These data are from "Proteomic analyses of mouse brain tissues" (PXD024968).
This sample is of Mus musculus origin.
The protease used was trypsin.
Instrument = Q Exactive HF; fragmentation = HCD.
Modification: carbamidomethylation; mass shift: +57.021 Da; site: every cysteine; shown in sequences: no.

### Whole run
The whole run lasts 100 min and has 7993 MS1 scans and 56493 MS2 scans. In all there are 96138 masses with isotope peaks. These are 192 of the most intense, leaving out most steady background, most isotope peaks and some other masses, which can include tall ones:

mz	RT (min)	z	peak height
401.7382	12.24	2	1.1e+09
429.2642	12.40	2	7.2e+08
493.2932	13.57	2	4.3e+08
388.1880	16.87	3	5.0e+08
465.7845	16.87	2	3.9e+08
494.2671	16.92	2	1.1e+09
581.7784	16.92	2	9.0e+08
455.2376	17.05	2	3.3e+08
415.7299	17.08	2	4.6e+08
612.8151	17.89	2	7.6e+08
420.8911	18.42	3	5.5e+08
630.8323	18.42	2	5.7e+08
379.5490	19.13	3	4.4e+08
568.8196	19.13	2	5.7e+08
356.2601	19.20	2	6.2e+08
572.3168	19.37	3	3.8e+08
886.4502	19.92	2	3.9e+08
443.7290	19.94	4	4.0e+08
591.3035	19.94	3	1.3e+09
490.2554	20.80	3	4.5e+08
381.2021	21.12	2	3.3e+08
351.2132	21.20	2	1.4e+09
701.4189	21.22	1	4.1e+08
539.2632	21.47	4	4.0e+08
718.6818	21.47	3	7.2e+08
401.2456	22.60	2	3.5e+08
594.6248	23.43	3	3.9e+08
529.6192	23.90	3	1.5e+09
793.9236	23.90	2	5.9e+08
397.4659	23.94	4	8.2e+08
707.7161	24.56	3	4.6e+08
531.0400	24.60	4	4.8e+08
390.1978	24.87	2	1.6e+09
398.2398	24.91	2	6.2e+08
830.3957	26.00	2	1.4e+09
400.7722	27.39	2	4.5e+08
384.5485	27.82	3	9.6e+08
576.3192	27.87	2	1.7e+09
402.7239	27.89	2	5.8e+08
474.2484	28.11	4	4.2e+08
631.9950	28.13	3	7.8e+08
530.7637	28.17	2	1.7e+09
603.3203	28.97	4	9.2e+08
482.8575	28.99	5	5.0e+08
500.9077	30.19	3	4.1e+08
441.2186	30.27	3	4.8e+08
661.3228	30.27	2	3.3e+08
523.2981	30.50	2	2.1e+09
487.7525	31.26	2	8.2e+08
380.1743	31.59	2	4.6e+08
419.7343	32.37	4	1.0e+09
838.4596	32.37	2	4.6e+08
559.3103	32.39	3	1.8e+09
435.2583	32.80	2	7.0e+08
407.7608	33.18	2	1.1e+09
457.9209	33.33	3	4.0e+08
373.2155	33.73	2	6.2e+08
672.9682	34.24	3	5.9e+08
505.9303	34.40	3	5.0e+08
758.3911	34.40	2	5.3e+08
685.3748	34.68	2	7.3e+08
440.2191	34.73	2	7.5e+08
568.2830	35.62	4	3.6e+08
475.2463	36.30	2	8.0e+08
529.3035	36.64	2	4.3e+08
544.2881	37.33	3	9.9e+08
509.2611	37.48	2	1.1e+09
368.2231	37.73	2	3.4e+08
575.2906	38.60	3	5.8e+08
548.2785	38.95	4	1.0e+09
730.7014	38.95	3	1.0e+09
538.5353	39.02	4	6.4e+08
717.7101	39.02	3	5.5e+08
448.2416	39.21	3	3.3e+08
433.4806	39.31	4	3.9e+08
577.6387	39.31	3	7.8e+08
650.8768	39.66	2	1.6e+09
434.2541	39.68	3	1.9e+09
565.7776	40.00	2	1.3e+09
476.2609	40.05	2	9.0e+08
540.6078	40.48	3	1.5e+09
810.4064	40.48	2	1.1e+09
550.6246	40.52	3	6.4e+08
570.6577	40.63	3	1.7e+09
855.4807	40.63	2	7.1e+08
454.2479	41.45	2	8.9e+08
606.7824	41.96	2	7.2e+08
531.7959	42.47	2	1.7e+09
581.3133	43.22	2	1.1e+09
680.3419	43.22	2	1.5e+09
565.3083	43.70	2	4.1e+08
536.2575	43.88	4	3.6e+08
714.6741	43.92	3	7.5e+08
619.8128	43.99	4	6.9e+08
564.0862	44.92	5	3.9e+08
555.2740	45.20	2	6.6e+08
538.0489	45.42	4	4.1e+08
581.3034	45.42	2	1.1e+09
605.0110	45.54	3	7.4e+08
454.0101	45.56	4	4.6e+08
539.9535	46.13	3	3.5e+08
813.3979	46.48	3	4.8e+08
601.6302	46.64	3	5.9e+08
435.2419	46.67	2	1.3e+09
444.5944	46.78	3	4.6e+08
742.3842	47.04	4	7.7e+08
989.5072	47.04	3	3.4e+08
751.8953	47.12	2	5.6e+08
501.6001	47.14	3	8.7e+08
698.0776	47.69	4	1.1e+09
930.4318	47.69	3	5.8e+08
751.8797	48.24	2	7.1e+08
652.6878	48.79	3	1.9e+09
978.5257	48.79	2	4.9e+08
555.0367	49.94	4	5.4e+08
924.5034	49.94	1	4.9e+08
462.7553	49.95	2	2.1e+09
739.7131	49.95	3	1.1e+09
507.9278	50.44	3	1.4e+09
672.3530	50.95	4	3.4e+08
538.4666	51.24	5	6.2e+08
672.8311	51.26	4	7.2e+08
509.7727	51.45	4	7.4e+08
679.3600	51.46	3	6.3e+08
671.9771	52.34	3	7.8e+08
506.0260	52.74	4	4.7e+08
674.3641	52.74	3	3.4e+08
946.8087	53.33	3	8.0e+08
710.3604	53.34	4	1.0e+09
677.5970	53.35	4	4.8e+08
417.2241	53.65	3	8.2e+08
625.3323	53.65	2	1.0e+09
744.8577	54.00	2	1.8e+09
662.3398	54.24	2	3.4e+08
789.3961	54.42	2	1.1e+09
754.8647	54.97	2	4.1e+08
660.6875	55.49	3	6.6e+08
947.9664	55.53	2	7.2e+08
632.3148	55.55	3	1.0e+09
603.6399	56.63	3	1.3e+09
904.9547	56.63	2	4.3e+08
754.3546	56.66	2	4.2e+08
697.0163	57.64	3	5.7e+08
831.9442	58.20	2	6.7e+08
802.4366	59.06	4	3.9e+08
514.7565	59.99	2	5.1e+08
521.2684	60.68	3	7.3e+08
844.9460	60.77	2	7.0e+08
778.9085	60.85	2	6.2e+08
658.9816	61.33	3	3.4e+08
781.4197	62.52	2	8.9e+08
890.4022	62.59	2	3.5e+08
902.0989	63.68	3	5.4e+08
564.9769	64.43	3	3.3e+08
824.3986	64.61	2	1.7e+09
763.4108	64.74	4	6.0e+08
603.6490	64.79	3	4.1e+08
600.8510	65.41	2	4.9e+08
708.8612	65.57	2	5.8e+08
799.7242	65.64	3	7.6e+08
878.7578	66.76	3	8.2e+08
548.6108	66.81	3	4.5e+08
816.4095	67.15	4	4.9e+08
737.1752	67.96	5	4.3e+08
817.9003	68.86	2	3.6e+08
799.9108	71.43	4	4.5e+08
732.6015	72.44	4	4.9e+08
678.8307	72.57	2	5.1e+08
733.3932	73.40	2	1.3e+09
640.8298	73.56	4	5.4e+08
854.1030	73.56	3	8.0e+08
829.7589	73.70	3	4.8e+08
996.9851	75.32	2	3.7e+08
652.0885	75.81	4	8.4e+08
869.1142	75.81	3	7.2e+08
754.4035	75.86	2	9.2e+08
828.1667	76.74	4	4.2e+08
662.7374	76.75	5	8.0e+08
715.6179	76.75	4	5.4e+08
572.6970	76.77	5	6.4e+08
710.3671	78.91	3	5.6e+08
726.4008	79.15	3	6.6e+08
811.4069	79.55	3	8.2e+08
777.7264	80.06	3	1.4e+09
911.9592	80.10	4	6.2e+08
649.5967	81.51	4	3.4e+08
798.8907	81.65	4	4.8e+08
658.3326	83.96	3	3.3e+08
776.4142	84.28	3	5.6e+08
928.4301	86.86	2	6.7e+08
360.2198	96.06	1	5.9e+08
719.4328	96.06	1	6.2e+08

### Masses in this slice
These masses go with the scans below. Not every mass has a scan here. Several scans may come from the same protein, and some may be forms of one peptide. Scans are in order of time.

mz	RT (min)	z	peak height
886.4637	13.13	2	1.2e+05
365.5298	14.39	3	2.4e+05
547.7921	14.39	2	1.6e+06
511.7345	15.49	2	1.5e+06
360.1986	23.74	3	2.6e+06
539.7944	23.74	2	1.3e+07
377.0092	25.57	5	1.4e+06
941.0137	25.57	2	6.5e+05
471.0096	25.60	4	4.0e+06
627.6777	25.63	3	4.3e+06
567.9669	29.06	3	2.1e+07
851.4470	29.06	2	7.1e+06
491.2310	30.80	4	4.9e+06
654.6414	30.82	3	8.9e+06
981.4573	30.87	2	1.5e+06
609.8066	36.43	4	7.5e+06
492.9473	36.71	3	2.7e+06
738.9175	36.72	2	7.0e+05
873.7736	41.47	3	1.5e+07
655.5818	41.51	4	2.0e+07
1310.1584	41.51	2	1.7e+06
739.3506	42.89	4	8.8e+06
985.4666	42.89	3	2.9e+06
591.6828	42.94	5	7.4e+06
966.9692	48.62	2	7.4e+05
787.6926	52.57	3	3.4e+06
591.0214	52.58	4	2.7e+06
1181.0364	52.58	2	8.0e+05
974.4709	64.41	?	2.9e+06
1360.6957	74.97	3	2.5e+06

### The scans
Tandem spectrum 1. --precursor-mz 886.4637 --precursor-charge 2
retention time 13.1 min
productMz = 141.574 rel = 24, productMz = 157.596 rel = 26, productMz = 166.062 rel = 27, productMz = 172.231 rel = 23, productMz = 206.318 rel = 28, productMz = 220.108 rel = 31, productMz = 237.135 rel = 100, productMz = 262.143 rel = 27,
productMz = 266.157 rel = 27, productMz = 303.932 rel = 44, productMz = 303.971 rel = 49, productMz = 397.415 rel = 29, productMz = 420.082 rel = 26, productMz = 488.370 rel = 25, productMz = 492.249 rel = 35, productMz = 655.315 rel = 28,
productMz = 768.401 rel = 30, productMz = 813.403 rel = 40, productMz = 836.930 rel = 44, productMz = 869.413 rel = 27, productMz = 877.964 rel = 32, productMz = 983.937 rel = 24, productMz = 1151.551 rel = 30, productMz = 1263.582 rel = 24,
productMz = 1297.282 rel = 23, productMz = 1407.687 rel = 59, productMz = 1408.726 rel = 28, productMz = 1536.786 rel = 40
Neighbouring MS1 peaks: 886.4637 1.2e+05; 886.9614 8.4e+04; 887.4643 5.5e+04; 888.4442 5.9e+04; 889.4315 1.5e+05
Annotation: {"262.143": "y2", "492.249": "y4", "655.315": "y5", "1407.687": "y12", "768.401": "y13++", "836.930": "y14++", "237.135": "b2", "813.403": "b14++", "877.964": "parent-NH3++"}
Proposed peptide: VHKGSIKETHYMVDK [firm]
Source protein: Titin (Ttn, A2ASS6)

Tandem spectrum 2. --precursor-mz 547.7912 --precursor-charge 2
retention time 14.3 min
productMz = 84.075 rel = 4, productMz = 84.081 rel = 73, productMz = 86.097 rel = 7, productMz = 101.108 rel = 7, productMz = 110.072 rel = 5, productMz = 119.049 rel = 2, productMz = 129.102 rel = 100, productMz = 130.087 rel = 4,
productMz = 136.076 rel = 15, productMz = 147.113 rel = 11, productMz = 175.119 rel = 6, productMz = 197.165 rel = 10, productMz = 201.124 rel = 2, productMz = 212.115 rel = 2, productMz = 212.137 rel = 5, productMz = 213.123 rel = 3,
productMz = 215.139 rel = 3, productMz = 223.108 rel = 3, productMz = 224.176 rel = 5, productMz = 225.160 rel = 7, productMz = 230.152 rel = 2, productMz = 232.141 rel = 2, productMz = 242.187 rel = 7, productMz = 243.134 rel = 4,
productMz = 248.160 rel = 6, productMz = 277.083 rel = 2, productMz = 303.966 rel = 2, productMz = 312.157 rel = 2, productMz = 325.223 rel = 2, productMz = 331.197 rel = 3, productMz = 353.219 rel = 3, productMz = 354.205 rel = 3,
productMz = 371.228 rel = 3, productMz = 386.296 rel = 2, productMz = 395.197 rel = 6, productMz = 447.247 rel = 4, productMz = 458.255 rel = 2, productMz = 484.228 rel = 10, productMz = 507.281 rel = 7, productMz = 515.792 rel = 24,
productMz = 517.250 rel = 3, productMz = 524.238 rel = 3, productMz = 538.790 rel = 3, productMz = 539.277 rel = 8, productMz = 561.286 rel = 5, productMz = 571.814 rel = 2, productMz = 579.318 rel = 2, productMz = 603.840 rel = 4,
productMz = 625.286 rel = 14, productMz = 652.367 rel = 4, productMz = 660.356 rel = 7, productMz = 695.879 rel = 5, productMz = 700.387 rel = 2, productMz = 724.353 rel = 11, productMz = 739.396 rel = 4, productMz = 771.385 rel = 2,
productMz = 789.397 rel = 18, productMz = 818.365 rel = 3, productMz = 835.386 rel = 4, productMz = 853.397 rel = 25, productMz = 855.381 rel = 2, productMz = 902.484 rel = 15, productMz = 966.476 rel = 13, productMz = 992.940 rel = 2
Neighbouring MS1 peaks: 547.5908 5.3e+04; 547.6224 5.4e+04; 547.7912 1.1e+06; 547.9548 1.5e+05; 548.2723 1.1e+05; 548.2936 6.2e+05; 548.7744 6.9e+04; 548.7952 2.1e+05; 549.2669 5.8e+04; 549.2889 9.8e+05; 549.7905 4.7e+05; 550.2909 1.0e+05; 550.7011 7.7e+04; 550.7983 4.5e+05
Annotation: {"147.113": "y1", "248.160": "y2", "395.197": "y3", "524.238": "y4", "625.286": "y5", "724.353": "y6", "853.397": "y7", "966.476": "y8", "242.187": "b2", "371.228": "b3", "700.387": "b6", "129.102": "y1-H2O", "130.087": "y1-NH3", "230.152": "y2-H2O", "331.197": "y3-CH4SO", "561.286": "y5-CH4SO", "660.356": "y6-CH4SO", "789.397": "y7-CH4SO", "835.386": "y7-H2O", "902.484": "y8-CH4SO", "224.176": "b2-H2O", "225.160": "b2-NH3", "353.219": "b3-H2O", "354.205": "b3-NH3", "101.108": "a1", "515.792": "parent-CH4SO++", "538.790": "parent-H2O++", "539.277": "parent-NH3++", "84.081": "imm. K-NH3", "86.097": "imm. L/I"}
Proposed peptide: KLEVTEM(ox)TK [firm]
Source protein: Titin (Ttn, A2ASS6)

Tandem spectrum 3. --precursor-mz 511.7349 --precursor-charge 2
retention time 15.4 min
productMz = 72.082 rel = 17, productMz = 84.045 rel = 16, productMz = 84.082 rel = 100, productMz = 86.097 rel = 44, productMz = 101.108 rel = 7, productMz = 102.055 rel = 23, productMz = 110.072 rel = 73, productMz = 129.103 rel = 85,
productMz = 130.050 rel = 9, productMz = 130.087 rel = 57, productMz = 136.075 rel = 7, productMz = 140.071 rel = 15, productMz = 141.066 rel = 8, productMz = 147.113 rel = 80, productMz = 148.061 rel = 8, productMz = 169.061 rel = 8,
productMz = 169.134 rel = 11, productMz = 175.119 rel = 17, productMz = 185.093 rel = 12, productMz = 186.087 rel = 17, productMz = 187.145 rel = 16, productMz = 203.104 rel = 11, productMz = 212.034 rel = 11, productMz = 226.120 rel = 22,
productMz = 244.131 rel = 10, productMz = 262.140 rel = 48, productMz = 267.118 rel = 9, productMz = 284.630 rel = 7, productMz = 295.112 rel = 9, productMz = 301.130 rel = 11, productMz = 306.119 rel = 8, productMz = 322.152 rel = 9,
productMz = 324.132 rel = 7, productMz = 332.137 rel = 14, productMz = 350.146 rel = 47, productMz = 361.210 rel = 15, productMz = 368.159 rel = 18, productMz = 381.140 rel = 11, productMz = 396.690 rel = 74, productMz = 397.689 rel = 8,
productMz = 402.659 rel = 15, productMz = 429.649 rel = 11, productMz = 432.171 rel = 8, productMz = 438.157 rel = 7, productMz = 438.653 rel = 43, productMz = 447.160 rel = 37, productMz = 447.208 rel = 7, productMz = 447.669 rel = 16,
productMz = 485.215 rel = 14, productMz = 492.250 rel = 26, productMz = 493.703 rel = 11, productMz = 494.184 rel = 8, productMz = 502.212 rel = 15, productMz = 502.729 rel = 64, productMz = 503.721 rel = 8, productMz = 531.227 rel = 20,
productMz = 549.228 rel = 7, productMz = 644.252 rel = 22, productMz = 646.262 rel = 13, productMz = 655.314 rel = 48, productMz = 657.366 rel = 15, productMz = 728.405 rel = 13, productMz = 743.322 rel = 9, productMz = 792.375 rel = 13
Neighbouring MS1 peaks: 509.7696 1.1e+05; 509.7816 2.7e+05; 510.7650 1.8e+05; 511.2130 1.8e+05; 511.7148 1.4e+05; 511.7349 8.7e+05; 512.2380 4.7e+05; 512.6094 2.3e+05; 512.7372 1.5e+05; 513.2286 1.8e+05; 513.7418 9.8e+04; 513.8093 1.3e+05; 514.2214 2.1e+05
Compared with scan 1, the neutral mass is about 749.46 Da lighter. Shared peaks include scan 1's y2, y4 and y5.
Annotation: {"147.113": "y1", "262.140": "y2", "361.210": "y3", "492.250": "y4", "655.314": "y5", "792.375": "y6", "396.690": "y6++", "368.159": "b3", "129.103": "y1-H2O", "130.087": "y1-NH3", "244.131": "y2-H2O", "350.146": "b3-H2O", "644.252": "b5-H2O", "743.322": "b6-H2O", "102.055": "a1", "203.104": "a2", "502.729": "parent-H2O++", "267.118": "internal YM-CO", "295.112": "internal YM", "301.130": "internal HY", "432.171": "internal HYM", "72.082": "imm. V", "84.045": "imm. E-H2O", "84.082": "imm. K-NH3", "101.108": "imm. K", "110.072": "imm. H", "136.075": "imm. Y"}
Proposed peptide: ETHYMVDK [firm]
Source protein: Titin (Ttn, A2ASS6)

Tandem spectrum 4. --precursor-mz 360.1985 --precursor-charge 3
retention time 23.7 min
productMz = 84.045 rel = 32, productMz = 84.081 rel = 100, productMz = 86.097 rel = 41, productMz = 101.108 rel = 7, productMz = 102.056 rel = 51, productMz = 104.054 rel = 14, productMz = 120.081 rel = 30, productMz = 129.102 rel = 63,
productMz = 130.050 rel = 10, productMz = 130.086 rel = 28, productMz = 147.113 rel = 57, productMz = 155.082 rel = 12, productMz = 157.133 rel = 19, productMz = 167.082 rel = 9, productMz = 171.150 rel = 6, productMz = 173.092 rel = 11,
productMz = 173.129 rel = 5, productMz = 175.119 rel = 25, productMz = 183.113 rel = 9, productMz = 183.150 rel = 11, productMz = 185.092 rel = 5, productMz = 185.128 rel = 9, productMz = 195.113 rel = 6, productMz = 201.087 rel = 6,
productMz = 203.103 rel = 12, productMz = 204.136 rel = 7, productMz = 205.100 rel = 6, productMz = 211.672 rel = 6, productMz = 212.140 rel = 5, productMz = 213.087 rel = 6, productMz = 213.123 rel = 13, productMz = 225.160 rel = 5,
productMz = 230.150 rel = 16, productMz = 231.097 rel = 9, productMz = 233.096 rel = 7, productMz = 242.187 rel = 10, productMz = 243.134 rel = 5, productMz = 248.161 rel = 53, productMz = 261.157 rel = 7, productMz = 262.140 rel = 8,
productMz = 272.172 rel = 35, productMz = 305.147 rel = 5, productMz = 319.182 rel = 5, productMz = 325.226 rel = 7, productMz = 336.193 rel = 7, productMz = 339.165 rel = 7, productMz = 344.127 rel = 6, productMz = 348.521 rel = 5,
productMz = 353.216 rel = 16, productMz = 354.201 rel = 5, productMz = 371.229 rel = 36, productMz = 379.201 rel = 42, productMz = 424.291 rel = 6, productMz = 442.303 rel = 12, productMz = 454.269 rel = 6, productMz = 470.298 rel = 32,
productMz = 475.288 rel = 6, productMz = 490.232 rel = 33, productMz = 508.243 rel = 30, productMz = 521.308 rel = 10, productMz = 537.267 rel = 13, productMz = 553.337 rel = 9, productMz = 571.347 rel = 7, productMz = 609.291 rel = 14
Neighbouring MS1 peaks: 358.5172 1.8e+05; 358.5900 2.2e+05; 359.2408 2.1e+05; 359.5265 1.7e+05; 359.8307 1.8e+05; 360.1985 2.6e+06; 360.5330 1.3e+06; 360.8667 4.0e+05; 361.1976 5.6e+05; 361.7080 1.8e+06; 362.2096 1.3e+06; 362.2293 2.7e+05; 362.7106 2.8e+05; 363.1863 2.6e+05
Compared with scan 2, the neutral mass is about 15.99 Da lighter. Shared peaks include scan 2's b2, b3, y1 and y2. Shifted by that mass: that scan's y3 to 379.201, y4 to 508.243, y5 to 609.291.
Annotation: {"147.113": "y1", "248.161": "y2", "379.201": "y3", "508.243": "y4", "609.291": "y5", "305.147": "y5++", "242.187": "b2", "371.229": "b3", "470.298": "b4", "571.347": "b5", "129.102": "y1-H2O", "130.086": "y1-NH3", "230.150": "y2-H2O", "490.232": "y4-H2O", "225.160": "b2-NH3", "353.216": "b3-H2O", "553.337": "b5-H2O", "101.108": "a1", "442.303": "a4", "203.103": "internal TE-CO", "205.100": "internal MT-CO", "213.087": "internal TE-H2O", "231.097": "internal TE", "233.096": "internal MT", "243.134": "internal LE", "84.045": "imm. E-H2O", "84.081": "imm. K-NH3", "86.097": "imm. L/I", "102.056": "imm. E", "104.054": "imm. M"}
Proposed peptide: KLEVTEMTK [firm]
Source protein: Titin (Ttn, A2ASS6)

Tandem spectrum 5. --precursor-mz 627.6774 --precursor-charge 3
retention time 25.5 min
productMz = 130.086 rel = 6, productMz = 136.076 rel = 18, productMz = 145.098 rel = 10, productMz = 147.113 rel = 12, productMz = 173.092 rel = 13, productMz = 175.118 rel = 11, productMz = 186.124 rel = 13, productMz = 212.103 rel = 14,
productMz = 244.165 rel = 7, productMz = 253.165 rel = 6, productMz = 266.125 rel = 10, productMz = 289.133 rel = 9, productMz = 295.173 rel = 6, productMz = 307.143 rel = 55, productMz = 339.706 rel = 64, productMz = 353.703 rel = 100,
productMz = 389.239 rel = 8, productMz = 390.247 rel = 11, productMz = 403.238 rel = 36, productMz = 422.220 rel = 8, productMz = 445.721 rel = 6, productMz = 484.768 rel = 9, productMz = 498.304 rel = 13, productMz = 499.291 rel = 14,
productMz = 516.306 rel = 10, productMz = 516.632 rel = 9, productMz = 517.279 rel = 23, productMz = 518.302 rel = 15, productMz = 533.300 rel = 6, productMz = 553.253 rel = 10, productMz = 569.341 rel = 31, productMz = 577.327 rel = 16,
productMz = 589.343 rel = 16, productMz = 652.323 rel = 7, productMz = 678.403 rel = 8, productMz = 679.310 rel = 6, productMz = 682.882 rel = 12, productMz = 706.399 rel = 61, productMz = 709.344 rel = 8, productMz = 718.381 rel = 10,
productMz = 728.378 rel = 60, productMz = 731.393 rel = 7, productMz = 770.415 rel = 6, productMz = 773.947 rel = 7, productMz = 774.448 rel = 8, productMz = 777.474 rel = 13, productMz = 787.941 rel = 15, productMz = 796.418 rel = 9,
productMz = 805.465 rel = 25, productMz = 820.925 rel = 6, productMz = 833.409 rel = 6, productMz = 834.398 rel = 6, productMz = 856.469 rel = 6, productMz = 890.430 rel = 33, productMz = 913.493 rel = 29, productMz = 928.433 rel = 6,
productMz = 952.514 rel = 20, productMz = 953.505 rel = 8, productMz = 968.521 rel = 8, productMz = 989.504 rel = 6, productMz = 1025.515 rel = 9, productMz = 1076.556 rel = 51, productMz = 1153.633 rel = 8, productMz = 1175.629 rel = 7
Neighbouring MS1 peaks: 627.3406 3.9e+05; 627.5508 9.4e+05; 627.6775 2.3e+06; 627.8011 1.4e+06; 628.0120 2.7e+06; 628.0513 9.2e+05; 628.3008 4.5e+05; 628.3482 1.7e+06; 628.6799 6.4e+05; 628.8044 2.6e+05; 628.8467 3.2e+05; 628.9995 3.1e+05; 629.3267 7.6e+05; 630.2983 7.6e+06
Annotation: {"147.113": "y1", "307.143": "y2", "517.279": "y4", "728.378": "y6", "856.469": "y7", "913.493": "y8", "1076.556": "y9", "1175.629": "y10", "498.304": "b4", "569.341": "b5", "706.399": "b6", "353.703": "b6++", "805.465": "b7", "403.238": "b7++", "968.521": "b8", "484.768": "b8++", "1153.633": "b10", "577.327": "b10++", "682.882": "b12++", "731.393": "b13++", "787.941": "b14++", "130.086": "y1-NH3", "289.133": "y2-H2O", "253.165": "b2-NH3", "678.403": "a6", "777.474": "a7", "186.124": "internal GK", "212.103": "internal PN", "136.076": "imm. Y"}
Proposed peptide: LRVEAHVYGKPNPICK [firm]
Source protein: Titin (Ttn, A2ASS6)

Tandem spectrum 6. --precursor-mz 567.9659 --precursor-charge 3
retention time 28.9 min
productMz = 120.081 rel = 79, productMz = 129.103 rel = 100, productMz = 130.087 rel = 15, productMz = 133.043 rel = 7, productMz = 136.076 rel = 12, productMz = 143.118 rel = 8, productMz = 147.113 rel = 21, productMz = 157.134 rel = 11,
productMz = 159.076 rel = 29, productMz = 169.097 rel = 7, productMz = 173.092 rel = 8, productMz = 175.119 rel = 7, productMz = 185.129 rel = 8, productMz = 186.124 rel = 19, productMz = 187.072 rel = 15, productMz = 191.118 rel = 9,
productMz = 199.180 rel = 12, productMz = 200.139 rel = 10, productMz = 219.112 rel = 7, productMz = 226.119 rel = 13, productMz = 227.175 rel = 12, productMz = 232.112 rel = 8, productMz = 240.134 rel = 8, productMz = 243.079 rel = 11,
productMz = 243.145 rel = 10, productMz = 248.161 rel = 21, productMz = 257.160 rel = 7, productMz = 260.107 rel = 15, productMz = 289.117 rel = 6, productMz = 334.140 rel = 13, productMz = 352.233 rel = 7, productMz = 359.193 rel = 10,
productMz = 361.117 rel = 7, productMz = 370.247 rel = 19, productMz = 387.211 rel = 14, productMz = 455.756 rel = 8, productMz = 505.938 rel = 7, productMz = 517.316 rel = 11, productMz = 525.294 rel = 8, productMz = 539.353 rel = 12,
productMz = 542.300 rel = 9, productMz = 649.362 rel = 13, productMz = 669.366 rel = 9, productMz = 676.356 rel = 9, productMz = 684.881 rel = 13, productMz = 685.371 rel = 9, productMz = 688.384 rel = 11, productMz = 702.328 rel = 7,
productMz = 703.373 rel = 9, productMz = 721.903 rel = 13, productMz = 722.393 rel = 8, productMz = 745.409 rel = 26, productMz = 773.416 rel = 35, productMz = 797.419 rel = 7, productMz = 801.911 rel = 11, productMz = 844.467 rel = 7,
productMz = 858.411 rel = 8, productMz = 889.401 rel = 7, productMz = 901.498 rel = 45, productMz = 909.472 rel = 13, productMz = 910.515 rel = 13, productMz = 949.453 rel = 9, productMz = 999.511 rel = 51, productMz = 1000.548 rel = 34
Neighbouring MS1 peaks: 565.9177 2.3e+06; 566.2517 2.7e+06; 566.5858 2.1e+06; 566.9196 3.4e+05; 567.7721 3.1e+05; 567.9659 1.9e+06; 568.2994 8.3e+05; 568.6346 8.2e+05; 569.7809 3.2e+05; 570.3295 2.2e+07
Annotation: {"147.113": "y1", "248.161": "y2", "688.384": "y6", "745.409": "y7", "844.467": "y8", "901.498": "y9", "1000.548": "y10", "721.903": "y14++", "801.911": "y15++", "260.107": "b2", "702.328": "b6", "858.411": "b8", "129.103": "y1-H2O", "130.087": "y1-NH3", "359.193": "y3-H2O", "232.112": "a2", "361.117": "internal CAE", "133.043": "imm. C(cam)"}
Proposed peptide: VCAENKVGVGPTIETK [firm]
Source protein: Titin (Ttn, A2ASS6)

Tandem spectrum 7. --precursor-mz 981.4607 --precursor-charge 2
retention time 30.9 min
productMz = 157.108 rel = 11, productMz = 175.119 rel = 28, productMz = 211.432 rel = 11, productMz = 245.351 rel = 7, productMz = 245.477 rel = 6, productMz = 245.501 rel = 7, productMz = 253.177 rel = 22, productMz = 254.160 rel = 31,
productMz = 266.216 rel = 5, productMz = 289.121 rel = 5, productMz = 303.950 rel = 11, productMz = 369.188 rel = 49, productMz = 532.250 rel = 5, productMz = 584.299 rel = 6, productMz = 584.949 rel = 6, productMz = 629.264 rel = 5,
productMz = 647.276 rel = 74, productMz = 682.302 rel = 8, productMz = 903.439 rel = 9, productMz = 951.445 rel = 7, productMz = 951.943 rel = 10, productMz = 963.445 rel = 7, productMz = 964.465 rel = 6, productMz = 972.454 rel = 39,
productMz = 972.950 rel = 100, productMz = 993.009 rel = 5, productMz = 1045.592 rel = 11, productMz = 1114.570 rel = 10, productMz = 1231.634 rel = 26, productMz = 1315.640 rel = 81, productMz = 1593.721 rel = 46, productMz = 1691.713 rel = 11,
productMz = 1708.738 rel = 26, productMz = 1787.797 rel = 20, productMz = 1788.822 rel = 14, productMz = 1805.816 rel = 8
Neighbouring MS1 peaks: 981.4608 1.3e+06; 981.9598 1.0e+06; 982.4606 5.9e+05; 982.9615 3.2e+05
Annotation: {"175.119": "y1", "1114.570": "y9", "1315.640": "y12", "1593.721": "y14", "1708.738": "y15", "1805.816": "y16", "254.160": "b2", "369.188": "b3", "532.250": "b4", "647.276": "b5", "1787.797": "b16", "157.108": "y1-H2O", "1691.713": "y15-NH3", "629.264": "b5-H2O", "972.454": "parent-H2O++", "972.950": "parent-NH3++"}
Proposed peptide: RPDYDGGSPNLSYHVER [good]
Source protein: Titin (Ttn, A2ASS6)

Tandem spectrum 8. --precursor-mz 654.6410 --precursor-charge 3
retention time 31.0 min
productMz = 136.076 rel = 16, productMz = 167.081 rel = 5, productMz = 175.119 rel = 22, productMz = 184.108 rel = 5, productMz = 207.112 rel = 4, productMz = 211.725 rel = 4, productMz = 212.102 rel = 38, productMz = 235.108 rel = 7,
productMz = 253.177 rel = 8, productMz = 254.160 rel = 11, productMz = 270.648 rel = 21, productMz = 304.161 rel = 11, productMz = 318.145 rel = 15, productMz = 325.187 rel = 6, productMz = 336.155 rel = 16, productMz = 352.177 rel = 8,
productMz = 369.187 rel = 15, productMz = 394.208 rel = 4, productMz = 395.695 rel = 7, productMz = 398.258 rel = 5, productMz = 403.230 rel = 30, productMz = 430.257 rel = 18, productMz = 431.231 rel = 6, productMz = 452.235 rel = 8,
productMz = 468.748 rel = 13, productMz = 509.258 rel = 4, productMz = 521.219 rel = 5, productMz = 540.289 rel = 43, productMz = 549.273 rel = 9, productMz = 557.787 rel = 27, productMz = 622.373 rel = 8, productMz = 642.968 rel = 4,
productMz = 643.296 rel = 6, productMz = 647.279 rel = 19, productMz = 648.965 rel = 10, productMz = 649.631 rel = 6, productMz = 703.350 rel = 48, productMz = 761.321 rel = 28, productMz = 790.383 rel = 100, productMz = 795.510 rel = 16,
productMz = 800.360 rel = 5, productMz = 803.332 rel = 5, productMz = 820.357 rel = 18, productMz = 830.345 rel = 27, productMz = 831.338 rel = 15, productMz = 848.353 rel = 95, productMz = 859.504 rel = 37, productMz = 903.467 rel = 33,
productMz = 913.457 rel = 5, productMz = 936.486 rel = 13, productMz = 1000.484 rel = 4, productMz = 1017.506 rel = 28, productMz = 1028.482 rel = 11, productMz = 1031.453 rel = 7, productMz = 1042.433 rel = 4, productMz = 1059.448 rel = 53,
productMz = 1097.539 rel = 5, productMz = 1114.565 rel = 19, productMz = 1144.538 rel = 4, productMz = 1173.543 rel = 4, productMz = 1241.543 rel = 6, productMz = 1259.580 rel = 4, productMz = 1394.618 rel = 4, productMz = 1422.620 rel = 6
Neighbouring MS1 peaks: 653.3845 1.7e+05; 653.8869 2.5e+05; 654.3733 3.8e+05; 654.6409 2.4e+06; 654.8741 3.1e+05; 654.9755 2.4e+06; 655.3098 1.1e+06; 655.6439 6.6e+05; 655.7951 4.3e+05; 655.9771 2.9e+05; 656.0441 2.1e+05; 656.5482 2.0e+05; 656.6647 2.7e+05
Same neutral mass as scan 7, in a different charge state and at about the same time. Shared peaks include scan 7's b2, b3, b5, y1 and y9.
Annotation: {"175.119": "y1", "304.161": "y2", "403.230": "y3", "540.289": "y4", "270.648": "y4++", "703.350": "y5", "352.177": "y5++", "790.383": "y6", "395.695": "y6++", "903.467": "y7", "452.235": "y7++", "1017.506": "y8", "509.258": "y8++", "1114.565": "y9", "557.787": "y9++", "254.160": "b2", "369.187": "b3", "647.279": "b5", "761.321": "b7", "848.353": "b8", "1059.448": "b10", "1422.620": "b13", "1000.484": "y8-NH3", "1097.539": "y9-NH3", "549.273": "y9-NH3++", "830.345": "b8-H2O", "521.219": "b10-H2O++", "1241.543": "b12-H2O", "820.357": "a8", "1031.453": "a10", "648.965": "parent-NH3+++", "184.108": "internal PN-CO", "212.102": "internal PN", "325.187": "internal PNL", "136.076": "imm. Y"}
Proposed peptide: RPDYDGGSPNLSYHVER [firm]
Source protein: Titin (Ttn, A2ASS6)

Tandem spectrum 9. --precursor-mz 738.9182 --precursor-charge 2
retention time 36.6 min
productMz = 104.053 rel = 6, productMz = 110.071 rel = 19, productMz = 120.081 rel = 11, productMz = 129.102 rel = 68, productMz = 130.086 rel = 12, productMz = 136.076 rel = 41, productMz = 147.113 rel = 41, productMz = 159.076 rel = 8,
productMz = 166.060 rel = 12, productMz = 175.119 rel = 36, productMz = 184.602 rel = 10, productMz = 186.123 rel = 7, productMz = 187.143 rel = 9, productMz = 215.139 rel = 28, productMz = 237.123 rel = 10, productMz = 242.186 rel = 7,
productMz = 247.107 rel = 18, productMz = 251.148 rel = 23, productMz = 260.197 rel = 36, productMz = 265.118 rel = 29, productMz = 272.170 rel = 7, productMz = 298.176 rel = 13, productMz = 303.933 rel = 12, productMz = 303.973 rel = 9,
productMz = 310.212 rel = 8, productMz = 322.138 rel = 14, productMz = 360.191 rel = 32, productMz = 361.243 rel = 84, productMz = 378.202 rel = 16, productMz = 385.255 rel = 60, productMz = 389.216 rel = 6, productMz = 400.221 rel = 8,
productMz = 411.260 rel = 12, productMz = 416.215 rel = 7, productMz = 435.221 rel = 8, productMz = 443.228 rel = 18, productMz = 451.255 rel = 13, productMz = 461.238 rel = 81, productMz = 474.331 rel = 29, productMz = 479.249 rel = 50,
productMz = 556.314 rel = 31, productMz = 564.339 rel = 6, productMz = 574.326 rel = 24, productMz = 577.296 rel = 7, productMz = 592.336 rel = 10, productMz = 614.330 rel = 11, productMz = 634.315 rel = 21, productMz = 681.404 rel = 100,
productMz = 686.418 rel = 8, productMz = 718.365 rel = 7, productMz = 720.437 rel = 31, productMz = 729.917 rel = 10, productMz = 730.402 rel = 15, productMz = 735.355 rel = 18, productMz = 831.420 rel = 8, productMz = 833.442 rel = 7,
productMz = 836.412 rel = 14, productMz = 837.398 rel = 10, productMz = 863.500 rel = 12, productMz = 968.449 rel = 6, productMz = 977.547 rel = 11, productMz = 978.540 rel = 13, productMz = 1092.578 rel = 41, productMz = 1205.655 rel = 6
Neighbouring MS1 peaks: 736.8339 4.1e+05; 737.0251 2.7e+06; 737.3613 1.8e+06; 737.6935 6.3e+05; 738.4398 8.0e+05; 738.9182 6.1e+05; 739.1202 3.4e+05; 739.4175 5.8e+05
Annotation: {"175.119": "y1", "272.170": "y2", "385.255": "y3", "863.500": "y7", "978.540": "y8", "681.404": "y11++", "614.330": "b5", "977.547": "b8", "1092.578": "b9", "1205.655": "b10", "729.917": "parent-H2O++", "730.402": "parent-NH3++", "110.071": "imm. H"}
Proposed peptide: DKRVDLIHDLPR [firm]
Source protein: Titin (Ttn, A2ASS6)

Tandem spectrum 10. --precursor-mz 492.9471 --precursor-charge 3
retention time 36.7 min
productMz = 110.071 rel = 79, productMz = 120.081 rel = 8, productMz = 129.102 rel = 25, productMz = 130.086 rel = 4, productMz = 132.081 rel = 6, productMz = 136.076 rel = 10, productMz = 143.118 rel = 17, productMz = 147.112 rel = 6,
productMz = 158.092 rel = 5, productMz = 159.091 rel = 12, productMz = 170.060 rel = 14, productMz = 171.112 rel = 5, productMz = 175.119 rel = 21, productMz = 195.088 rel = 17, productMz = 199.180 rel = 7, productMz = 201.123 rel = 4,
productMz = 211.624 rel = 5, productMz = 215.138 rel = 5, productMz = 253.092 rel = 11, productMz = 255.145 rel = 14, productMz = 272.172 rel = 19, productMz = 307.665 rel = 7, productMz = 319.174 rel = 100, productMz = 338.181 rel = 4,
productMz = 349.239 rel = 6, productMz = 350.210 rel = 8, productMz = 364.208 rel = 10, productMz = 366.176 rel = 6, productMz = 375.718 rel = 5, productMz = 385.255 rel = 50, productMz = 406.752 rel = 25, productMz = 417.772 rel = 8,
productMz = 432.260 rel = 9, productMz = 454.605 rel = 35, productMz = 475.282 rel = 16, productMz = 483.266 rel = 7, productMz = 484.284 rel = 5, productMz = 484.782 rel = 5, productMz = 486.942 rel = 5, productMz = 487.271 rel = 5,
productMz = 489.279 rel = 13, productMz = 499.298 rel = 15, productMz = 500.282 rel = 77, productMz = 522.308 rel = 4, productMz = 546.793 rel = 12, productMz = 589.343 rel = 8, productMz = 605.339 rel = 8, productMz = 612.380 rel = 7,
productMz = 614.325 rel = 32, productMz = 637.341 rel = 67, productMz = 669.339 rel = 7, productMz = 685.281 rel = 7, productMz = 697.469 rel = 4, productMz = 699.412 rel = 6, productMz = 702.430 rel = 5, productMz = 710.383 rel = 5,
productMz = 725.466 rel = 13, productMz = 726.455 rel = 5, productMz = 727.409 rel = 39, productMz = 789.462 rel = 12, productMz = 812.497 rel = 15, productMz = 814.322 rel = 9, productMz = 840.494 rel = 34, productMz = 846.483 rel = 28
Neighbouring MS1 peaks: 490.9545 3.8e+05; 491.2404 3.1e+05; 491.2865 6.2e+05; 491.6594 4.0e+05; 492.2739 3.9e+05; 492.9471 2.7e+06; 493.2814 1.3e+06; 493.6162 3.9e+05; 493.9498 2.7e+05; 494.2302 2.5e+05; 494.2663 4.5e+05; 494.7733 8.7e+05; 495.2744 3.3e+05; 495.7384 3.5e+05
The same neutral mass as scan 9, in a different charge state and at about the same time. Recurring here: that scan's b5, y1, y2 and y3.
Annotation: {"175.119": "y1", "272.172": "y2", "385.255": "y3", "500.282": "y4", "637.341": "y5", "319.174": "y5++", "375.718": "y6++", "432.260": "y7++", "454.605": "y11+++", "499.298": "b4", "614.325": "b5", "307.665": "b5++", "727.409": "b6", "364.208": "b6++", "840.494": "b7", "489.279": "b8++", "546.793": "b9++", "158.092": "y1-NH3", "255.145": "y2-NH3", "846.483": "y7-NH3", "710.383": "b6-NH3", "699.412": "a6", "812.497": "a7", "486.942": "parent-H2O+++", "487.271": "parent-NH3+++", "253.092": "internal HD", "366.176": "internal IHD", "484.284": "internal RVDL", "110.071": "imm. H"}
Proposed peptide: DKRVDLIHDLPR [firm]
Source protein: Titin (Ttn, A2ASS6)

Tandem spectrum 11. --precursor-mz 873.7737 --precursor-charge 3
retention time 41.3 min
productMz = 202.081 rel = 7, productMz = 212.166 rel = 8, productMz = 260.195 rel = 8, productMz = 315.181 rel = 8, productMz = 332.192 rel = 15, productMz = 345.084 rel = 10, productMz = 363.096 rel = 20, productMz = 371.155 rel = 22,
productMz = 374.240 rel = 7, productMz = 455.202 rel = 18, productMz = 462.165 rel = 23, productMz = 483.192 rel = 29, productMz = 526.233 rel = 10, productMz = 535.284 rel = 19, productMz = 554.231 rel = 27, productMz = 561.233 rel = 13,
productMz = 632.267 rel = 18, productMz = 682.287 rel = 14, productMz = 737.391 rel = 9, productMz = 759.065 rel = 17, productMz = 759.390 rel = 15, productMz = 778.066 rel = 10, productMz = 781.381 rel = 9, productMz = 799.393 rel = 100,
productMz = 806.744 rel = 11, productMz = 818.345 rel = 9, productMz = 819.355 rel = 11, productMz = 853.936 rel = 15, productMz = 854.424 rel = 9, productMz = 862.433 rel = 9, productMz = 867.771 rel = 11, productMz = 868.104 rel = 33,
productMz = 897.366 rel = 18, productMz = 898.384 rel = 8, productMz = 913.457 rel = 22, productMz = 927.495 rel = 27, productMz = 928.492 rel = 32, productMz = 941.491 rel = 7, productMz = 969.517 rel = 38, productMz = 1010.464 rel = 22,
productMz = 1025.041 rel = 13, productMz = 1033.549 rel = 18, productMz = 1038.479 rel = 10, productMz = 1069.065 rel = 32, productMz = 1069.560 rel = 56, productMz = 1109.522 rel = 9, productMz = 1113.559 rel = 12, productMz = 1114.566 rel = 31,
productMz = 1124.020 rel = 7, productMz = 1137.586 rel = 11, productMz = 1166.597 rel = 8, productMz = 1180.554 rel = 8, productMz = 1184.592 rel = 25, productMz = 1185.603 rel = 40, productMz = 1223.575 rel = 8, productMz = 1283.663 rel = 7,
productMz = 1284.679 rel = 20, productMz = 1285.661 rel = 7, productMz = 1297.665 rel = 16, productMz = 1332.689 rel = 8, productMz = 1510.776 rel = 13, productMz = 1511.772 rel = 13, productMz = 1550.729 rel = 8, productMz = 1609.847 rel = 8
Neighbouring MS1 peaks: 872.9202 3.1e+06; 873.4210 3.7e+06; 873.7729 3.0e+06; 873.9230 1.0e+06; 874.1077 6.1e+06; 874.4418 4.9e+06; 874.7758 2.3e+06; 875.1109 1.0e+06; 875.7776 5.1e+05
Annotation: {"260.195": "y2", "374.240": "y3", "759.390": "y6", "913.457": "y8", "1069.560": "y9", "535.284": "y9++", "1184.592": "y10", "1297.665": "y11", "1510.776": "y13", "1609.847": "y14", "969.517": "y18++", "1033.549": "y19++", "1069.065": "y20++", "1137.586": "y21++", "806.744": "y23+++", "202.081": "b2", "483.192": "b5", "554.231": "b6", "682.287": "b7", "897.366": "b10", "1010.464": "b11", "1109.522": "b12", "1223.575": "b13", "1550.729": "b16", "853.936": "b17++", "1180.554": "b23++", "1166.597": "y10-H2O", "1025.041": "y19-NH3++", "455.202": "a5", "526.233": "a6", "867.771": "parent-H2O+++", "868.104": "parent-NH3+++", "1511.772": "y13 M+1"}
Proposed peptide: NSSGHAQGSAIVNVLDRPGPCQNLK [firm]
Source protein: Titin (Ttn, A2ASS6)

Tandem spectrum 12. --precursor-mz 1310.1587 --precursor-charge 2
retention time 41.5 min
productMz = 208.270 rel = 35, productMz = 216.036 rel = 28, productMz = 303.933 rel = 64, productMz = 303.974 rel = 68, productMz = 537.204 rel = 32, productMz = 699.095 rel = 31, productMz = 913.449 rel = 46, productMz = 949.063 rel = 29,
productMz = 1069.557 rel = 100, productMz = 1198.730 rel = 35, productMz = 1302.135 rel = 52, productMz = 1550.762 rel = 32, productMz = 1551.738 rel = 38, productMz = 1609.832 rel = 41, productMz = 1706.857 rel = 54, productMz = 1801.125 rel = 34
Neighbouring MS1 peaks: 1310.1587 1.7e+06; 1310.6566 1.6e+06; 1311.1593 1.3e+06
The same neutral mass as scan 11, at another charge and at about the same time. Recurring here: scan 11's b16, y8, y9 and y14.
Annotation: {"913.449": "y8", "1069.557": "y9", "1609.832": "y14", "1550.762": "b16", "1706.857": "b17", "537.204": "b6-NH3"}
Proposed peptide: NSSGHAQGSAIVNVLDRPGPCQNLK [tentative]
Source protein: Titin (Ttn, A2ASS6), if the peptide is right

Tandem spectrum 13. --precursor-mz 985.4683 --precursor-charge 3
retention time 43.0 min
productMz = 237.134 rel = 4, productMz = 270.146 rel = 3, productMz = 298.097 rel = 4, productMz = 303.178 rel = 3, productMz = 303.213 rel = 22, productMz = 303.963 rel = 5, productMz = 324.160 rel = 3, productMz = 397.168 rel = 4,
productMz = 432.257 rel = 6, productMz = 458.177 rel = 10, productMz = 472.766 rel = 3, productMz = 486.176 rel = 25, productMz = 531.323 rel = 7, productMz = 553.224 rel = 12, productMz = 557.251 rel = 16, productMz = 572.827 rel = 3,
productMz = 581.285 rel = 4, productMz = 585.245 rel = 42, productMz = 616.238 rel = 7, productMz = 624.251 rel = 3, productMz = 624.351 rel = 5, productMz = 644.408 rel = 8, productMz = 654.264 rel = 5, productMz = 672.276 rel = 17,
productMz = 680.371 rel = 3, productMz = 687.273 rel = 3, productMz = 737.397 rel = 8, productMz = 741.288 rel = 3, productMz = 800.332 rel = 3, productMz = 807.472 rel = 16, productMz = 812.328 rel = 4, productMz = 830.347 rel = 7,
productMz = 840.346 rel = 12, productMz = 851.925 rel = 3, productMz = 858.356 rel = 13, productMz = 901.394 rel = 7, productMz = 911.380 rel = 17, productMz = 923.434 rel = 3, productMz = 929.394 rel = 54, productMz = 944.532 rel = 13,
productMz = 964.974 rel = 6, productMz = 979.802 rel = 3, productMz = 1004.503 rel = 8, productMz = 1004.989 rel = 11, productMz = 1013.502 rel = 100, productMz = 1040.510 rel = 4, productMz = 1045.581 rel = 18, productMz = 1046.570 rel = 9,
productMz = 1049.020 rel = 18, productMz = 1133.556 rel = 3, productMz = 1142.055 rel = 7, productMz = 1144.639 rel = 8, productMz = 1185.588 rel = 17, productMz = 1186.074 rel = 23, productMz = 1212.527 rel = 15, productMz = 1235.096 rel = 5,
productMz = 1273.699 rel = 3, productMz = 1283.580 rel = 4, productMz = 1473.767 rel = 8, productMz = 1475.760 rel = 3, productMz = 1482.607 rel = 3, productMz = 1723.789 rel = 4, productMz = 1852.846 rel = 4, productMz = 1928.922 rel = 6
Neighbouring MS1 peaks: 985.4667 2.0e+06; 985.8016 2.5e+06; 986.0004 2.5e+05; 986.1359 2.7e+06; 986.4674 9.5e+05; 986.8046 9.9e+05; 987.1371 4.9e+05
Annotation: {"303.213": "y2", "432.257": "y3", "531.323": "y4", "644.408": "y5", "807.472": "y6", "944.532": "y7", "472.766": "y7++", "1045.581": "y8", "1144.639": "y9", "572.827": "y9++", "680.371": "y11++", "1473.767": "y13", "737.397": "y13++", "851.925": "y15++", "1928.922": "y17", "964.974": "y17++", "1013.502": "y18++", "1049.020": "y19++", "1142.055": "y20++", "1185.588": "y21++", "1235.096": "y22++", "486.176": "b4", "585.245": "b5", "672.276": "b6", "858.356": "b7", "929.394": "b8", "1212.527": "b22++", "1004.503": "y18-H2O++", "1004.989": "y18-NH3++", "1040.510": "y19-NH3++", "1133.556": "y20-NH3++", "654.264": "b6-H2O", "840.346": "b7-H2O", "911.380": "b8-H2O", "557.251": "a5", "901.394": "a8", "979.802": "parent-NH3+++", "237.134": "internal HV", "298.097": "internal CH", "397.168": "internal CHV", "553.224": "internal PPEND"}
Proposed peptide: TSCHVSWAPPENDGGSQVTHYIVEKR [firm]
Source protein: Titin (Ttn, A2ASS6)

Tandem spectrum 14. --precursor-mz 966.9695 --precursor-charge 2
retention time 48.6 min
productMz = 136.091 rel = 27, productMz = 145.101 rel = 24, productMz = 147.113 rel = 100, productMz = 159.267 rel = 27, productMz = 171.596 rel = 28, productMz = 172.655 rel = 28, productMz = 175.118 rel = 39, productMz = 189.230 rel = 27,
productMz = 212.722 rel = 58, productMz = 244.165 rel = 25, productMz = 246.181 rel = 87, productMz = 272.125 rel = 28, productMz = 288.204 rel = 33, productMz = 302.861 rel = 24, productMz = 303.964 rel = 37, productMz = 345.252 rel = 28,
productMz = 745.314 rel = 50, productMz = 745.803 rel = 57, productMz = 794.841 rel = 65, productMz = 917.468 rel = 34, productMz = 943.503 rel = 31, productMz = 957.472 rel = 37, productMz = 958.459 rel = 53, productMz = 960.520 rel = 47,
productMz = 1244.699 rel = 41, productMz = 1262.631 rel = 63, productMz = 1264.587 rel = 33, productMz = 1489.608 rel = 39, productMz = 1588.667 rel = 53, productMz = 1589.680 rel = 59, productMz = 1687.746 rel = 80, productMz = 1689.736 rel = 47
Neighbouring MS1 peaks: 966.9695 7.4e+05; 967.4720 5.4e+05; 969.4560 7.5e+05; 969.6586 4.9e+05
Annotation: {"147.113": "y1", "246.181": "y2", "345.252": "y3", "1244.699": "y10", "1489.608": "b13", "745.314": "b13++", "1588.667": "b14", "794.841": "b14++", "1687.746": "b15", "958.459": "parent-NH3++", "1589.680": "b14 M+1"}
Proposed peptide: NEGGESDWVRTEEVVVK [good]
Source protein: Titin (Ttn, A2ASS6)

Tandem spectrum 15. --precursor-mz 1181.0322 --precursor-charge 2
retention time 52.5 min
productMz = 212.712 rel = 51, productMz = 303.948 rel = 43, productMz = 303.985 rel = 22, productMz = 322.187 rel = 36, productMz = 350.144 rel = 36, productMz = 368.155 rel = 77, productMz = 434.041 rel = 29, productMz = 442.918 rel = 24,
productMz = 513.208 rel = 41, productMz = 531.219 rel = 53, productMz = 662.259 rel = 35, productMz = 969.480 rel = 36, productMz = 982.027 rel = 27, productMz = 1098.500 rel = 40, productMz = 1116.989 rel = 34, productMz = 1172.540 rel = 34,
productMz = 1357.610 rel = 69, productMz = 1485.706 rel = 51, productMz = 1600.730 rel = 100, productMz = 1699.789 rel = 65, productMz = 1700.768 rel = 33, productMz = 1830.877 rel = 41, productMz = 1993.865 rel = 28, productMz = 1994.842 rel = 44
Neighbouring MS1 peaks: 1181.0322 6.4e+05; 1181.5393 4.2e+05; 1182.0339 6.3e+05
Compared with scan 3, the neutral mass is about 1338.59 Da heavier. Shared peaks include scan 3's b3. Moved by the same mass: scan 3's y1 to 1485.706 (y11 here), y2 to 1600.730 (y12 here), y3 to 1699.789 (y13 here), y4 to 1830.877 (y14 here).
Annotation: {"322.187": "y2", "969.480": "y7", "1098.500": "y8", "1357.610": "y10", "1485.706": "y11", "1600.730": "y12", "1699.789": "y13", "1830.877": "y14", "368.155": "b3", "531.219": "b4", "662.259": "b5", "350.144": "b3-H2O", "513.208": "b4-H2O", "1172.540": "parent-NH3++"}
Proposed peptide: ETHYMVDKCVENQIYEFR [firm]
Source protein: Titin (Ttn, A2ASS6)

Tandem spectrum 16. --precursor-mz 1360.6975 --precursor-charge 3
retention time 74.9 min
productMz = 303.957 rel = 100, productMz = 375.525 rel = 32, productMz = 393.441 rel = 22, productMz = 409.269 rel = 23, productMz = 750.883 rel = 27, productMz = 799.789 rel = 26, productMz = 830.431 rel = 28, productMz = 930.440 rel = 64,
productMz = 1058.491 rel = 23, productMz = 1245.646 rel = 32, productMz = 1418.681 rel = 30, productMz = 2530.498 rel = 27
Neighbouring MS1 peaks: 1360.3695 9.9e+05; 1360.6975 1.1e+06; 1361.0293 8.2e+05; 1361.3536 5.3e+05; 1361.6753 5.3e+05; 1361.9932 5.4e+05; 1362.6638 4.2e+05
Annotation: {"930.440": "y8", "830.431": "b8", "1245.646": "b11"}
Proposed peptide: SKESADLVWTKPLSDGGSPILGYVVEYQKPGTAQWDR at M+2 [tentative]
Source protein: Titin (Ttn, A2ASS6), if the peptide is right

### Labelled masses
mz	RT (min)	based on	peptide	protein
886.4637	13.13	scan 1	VHKGSIKETHYMVDK	Ttn
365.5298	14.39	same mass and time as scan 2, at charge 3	KLEVTEM(ox)TK	Ttn
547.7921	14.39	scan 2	KLEVTEM(ox)TK	Ttn
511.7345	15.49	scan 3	ETHYMVDK	Ttn
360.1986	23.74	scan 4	KLEVTEMTK	Ttn
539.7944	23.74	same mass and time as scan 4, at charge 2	KLEVTEMTK	Ttn
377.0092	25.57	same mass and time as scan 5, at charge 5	LRVEAHVYGKPNPICK	Ttn
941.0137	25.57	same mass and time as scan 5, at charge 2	LRVEAHVYGKPNPICK	Ttn
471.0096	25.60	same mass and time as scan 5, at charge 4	LRVEAHVYGKPNPICK	Ttn
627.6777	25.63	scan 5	LRVEAHVYGKPNPICK	Ttn
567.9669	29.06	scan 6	VCAENKVGVGPTIETK	Ttn
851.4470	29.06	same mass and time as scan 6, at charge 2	VCAENKVGVGPTIETK	Ttn
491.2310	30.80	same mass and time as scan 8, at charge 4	RPDYDGGSPNLSYHVER	Ttn
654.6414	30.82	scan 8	RPDYDGGSPNLSYHVER	Ttn
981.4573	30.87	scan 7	RPDYDGGSPNLSYHVER	Ttn
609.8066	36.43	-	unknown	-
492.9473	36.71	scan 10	DKRVDLIHDLPR	Ttn
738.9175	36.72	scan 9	DKRVDLIHDLPR	Ttn
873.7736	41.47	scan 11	NSSGHAQGSAIVNVLDRPGPCQNLK	Ttn
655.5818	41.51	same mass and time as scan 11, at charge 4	NSSGHAQGSAIVNVLDRPGPCQNLK	Ttn
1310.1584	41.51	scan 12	NSSGHAQGSAIVNVLDRPGPCQNLK (uncertain)	Ttn, if the peptide is right
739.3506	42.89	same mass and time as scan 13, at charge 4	TSCHVSWAPPENDGGSQVTHYIVEKR	Ttn
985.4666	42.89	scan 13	TSCHVSWAPPENDGGSQVTHYIVEKR	Ttn
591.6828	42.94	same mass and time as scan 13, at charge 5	TSCHVSWAPPENDGGSQVTHYIVEKR	Ttn
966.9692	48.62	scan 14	NEGGESDWVRTEEVVVK	Ttn
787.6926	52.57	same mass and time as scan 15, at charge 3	ETHYMVDKCVENQIYEFR	Ttn
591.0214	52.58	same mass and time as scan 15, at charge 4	ETHYMVDKCVENQIYEFR	Ttn
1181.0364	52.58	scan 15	ETHYMVDKCVENQIYEFR	Ttn
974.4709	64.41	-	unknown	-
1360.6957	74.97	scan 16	SKESADLVWTKPLSDGGSPILGYVVEYQKPGTAQWDR at M+2 (uncertain)	Ttn, if the peptide is right

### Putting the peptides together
- Scans 1, 2, 3, 4, 5, 6, 7, 8, 9, 10, 11, 13, 14 and 15: 11 peptides of Titin (Ttn, A2ASS6). These scans cover residues 19741-19752, 19774-19798, 19863-19878, 19912-19928, 19939-19963, 19968-19984, 20502-20527, 20593-20601 and 20705-20720 of its 35213 residues. Scans 12 and 16 may belong here too.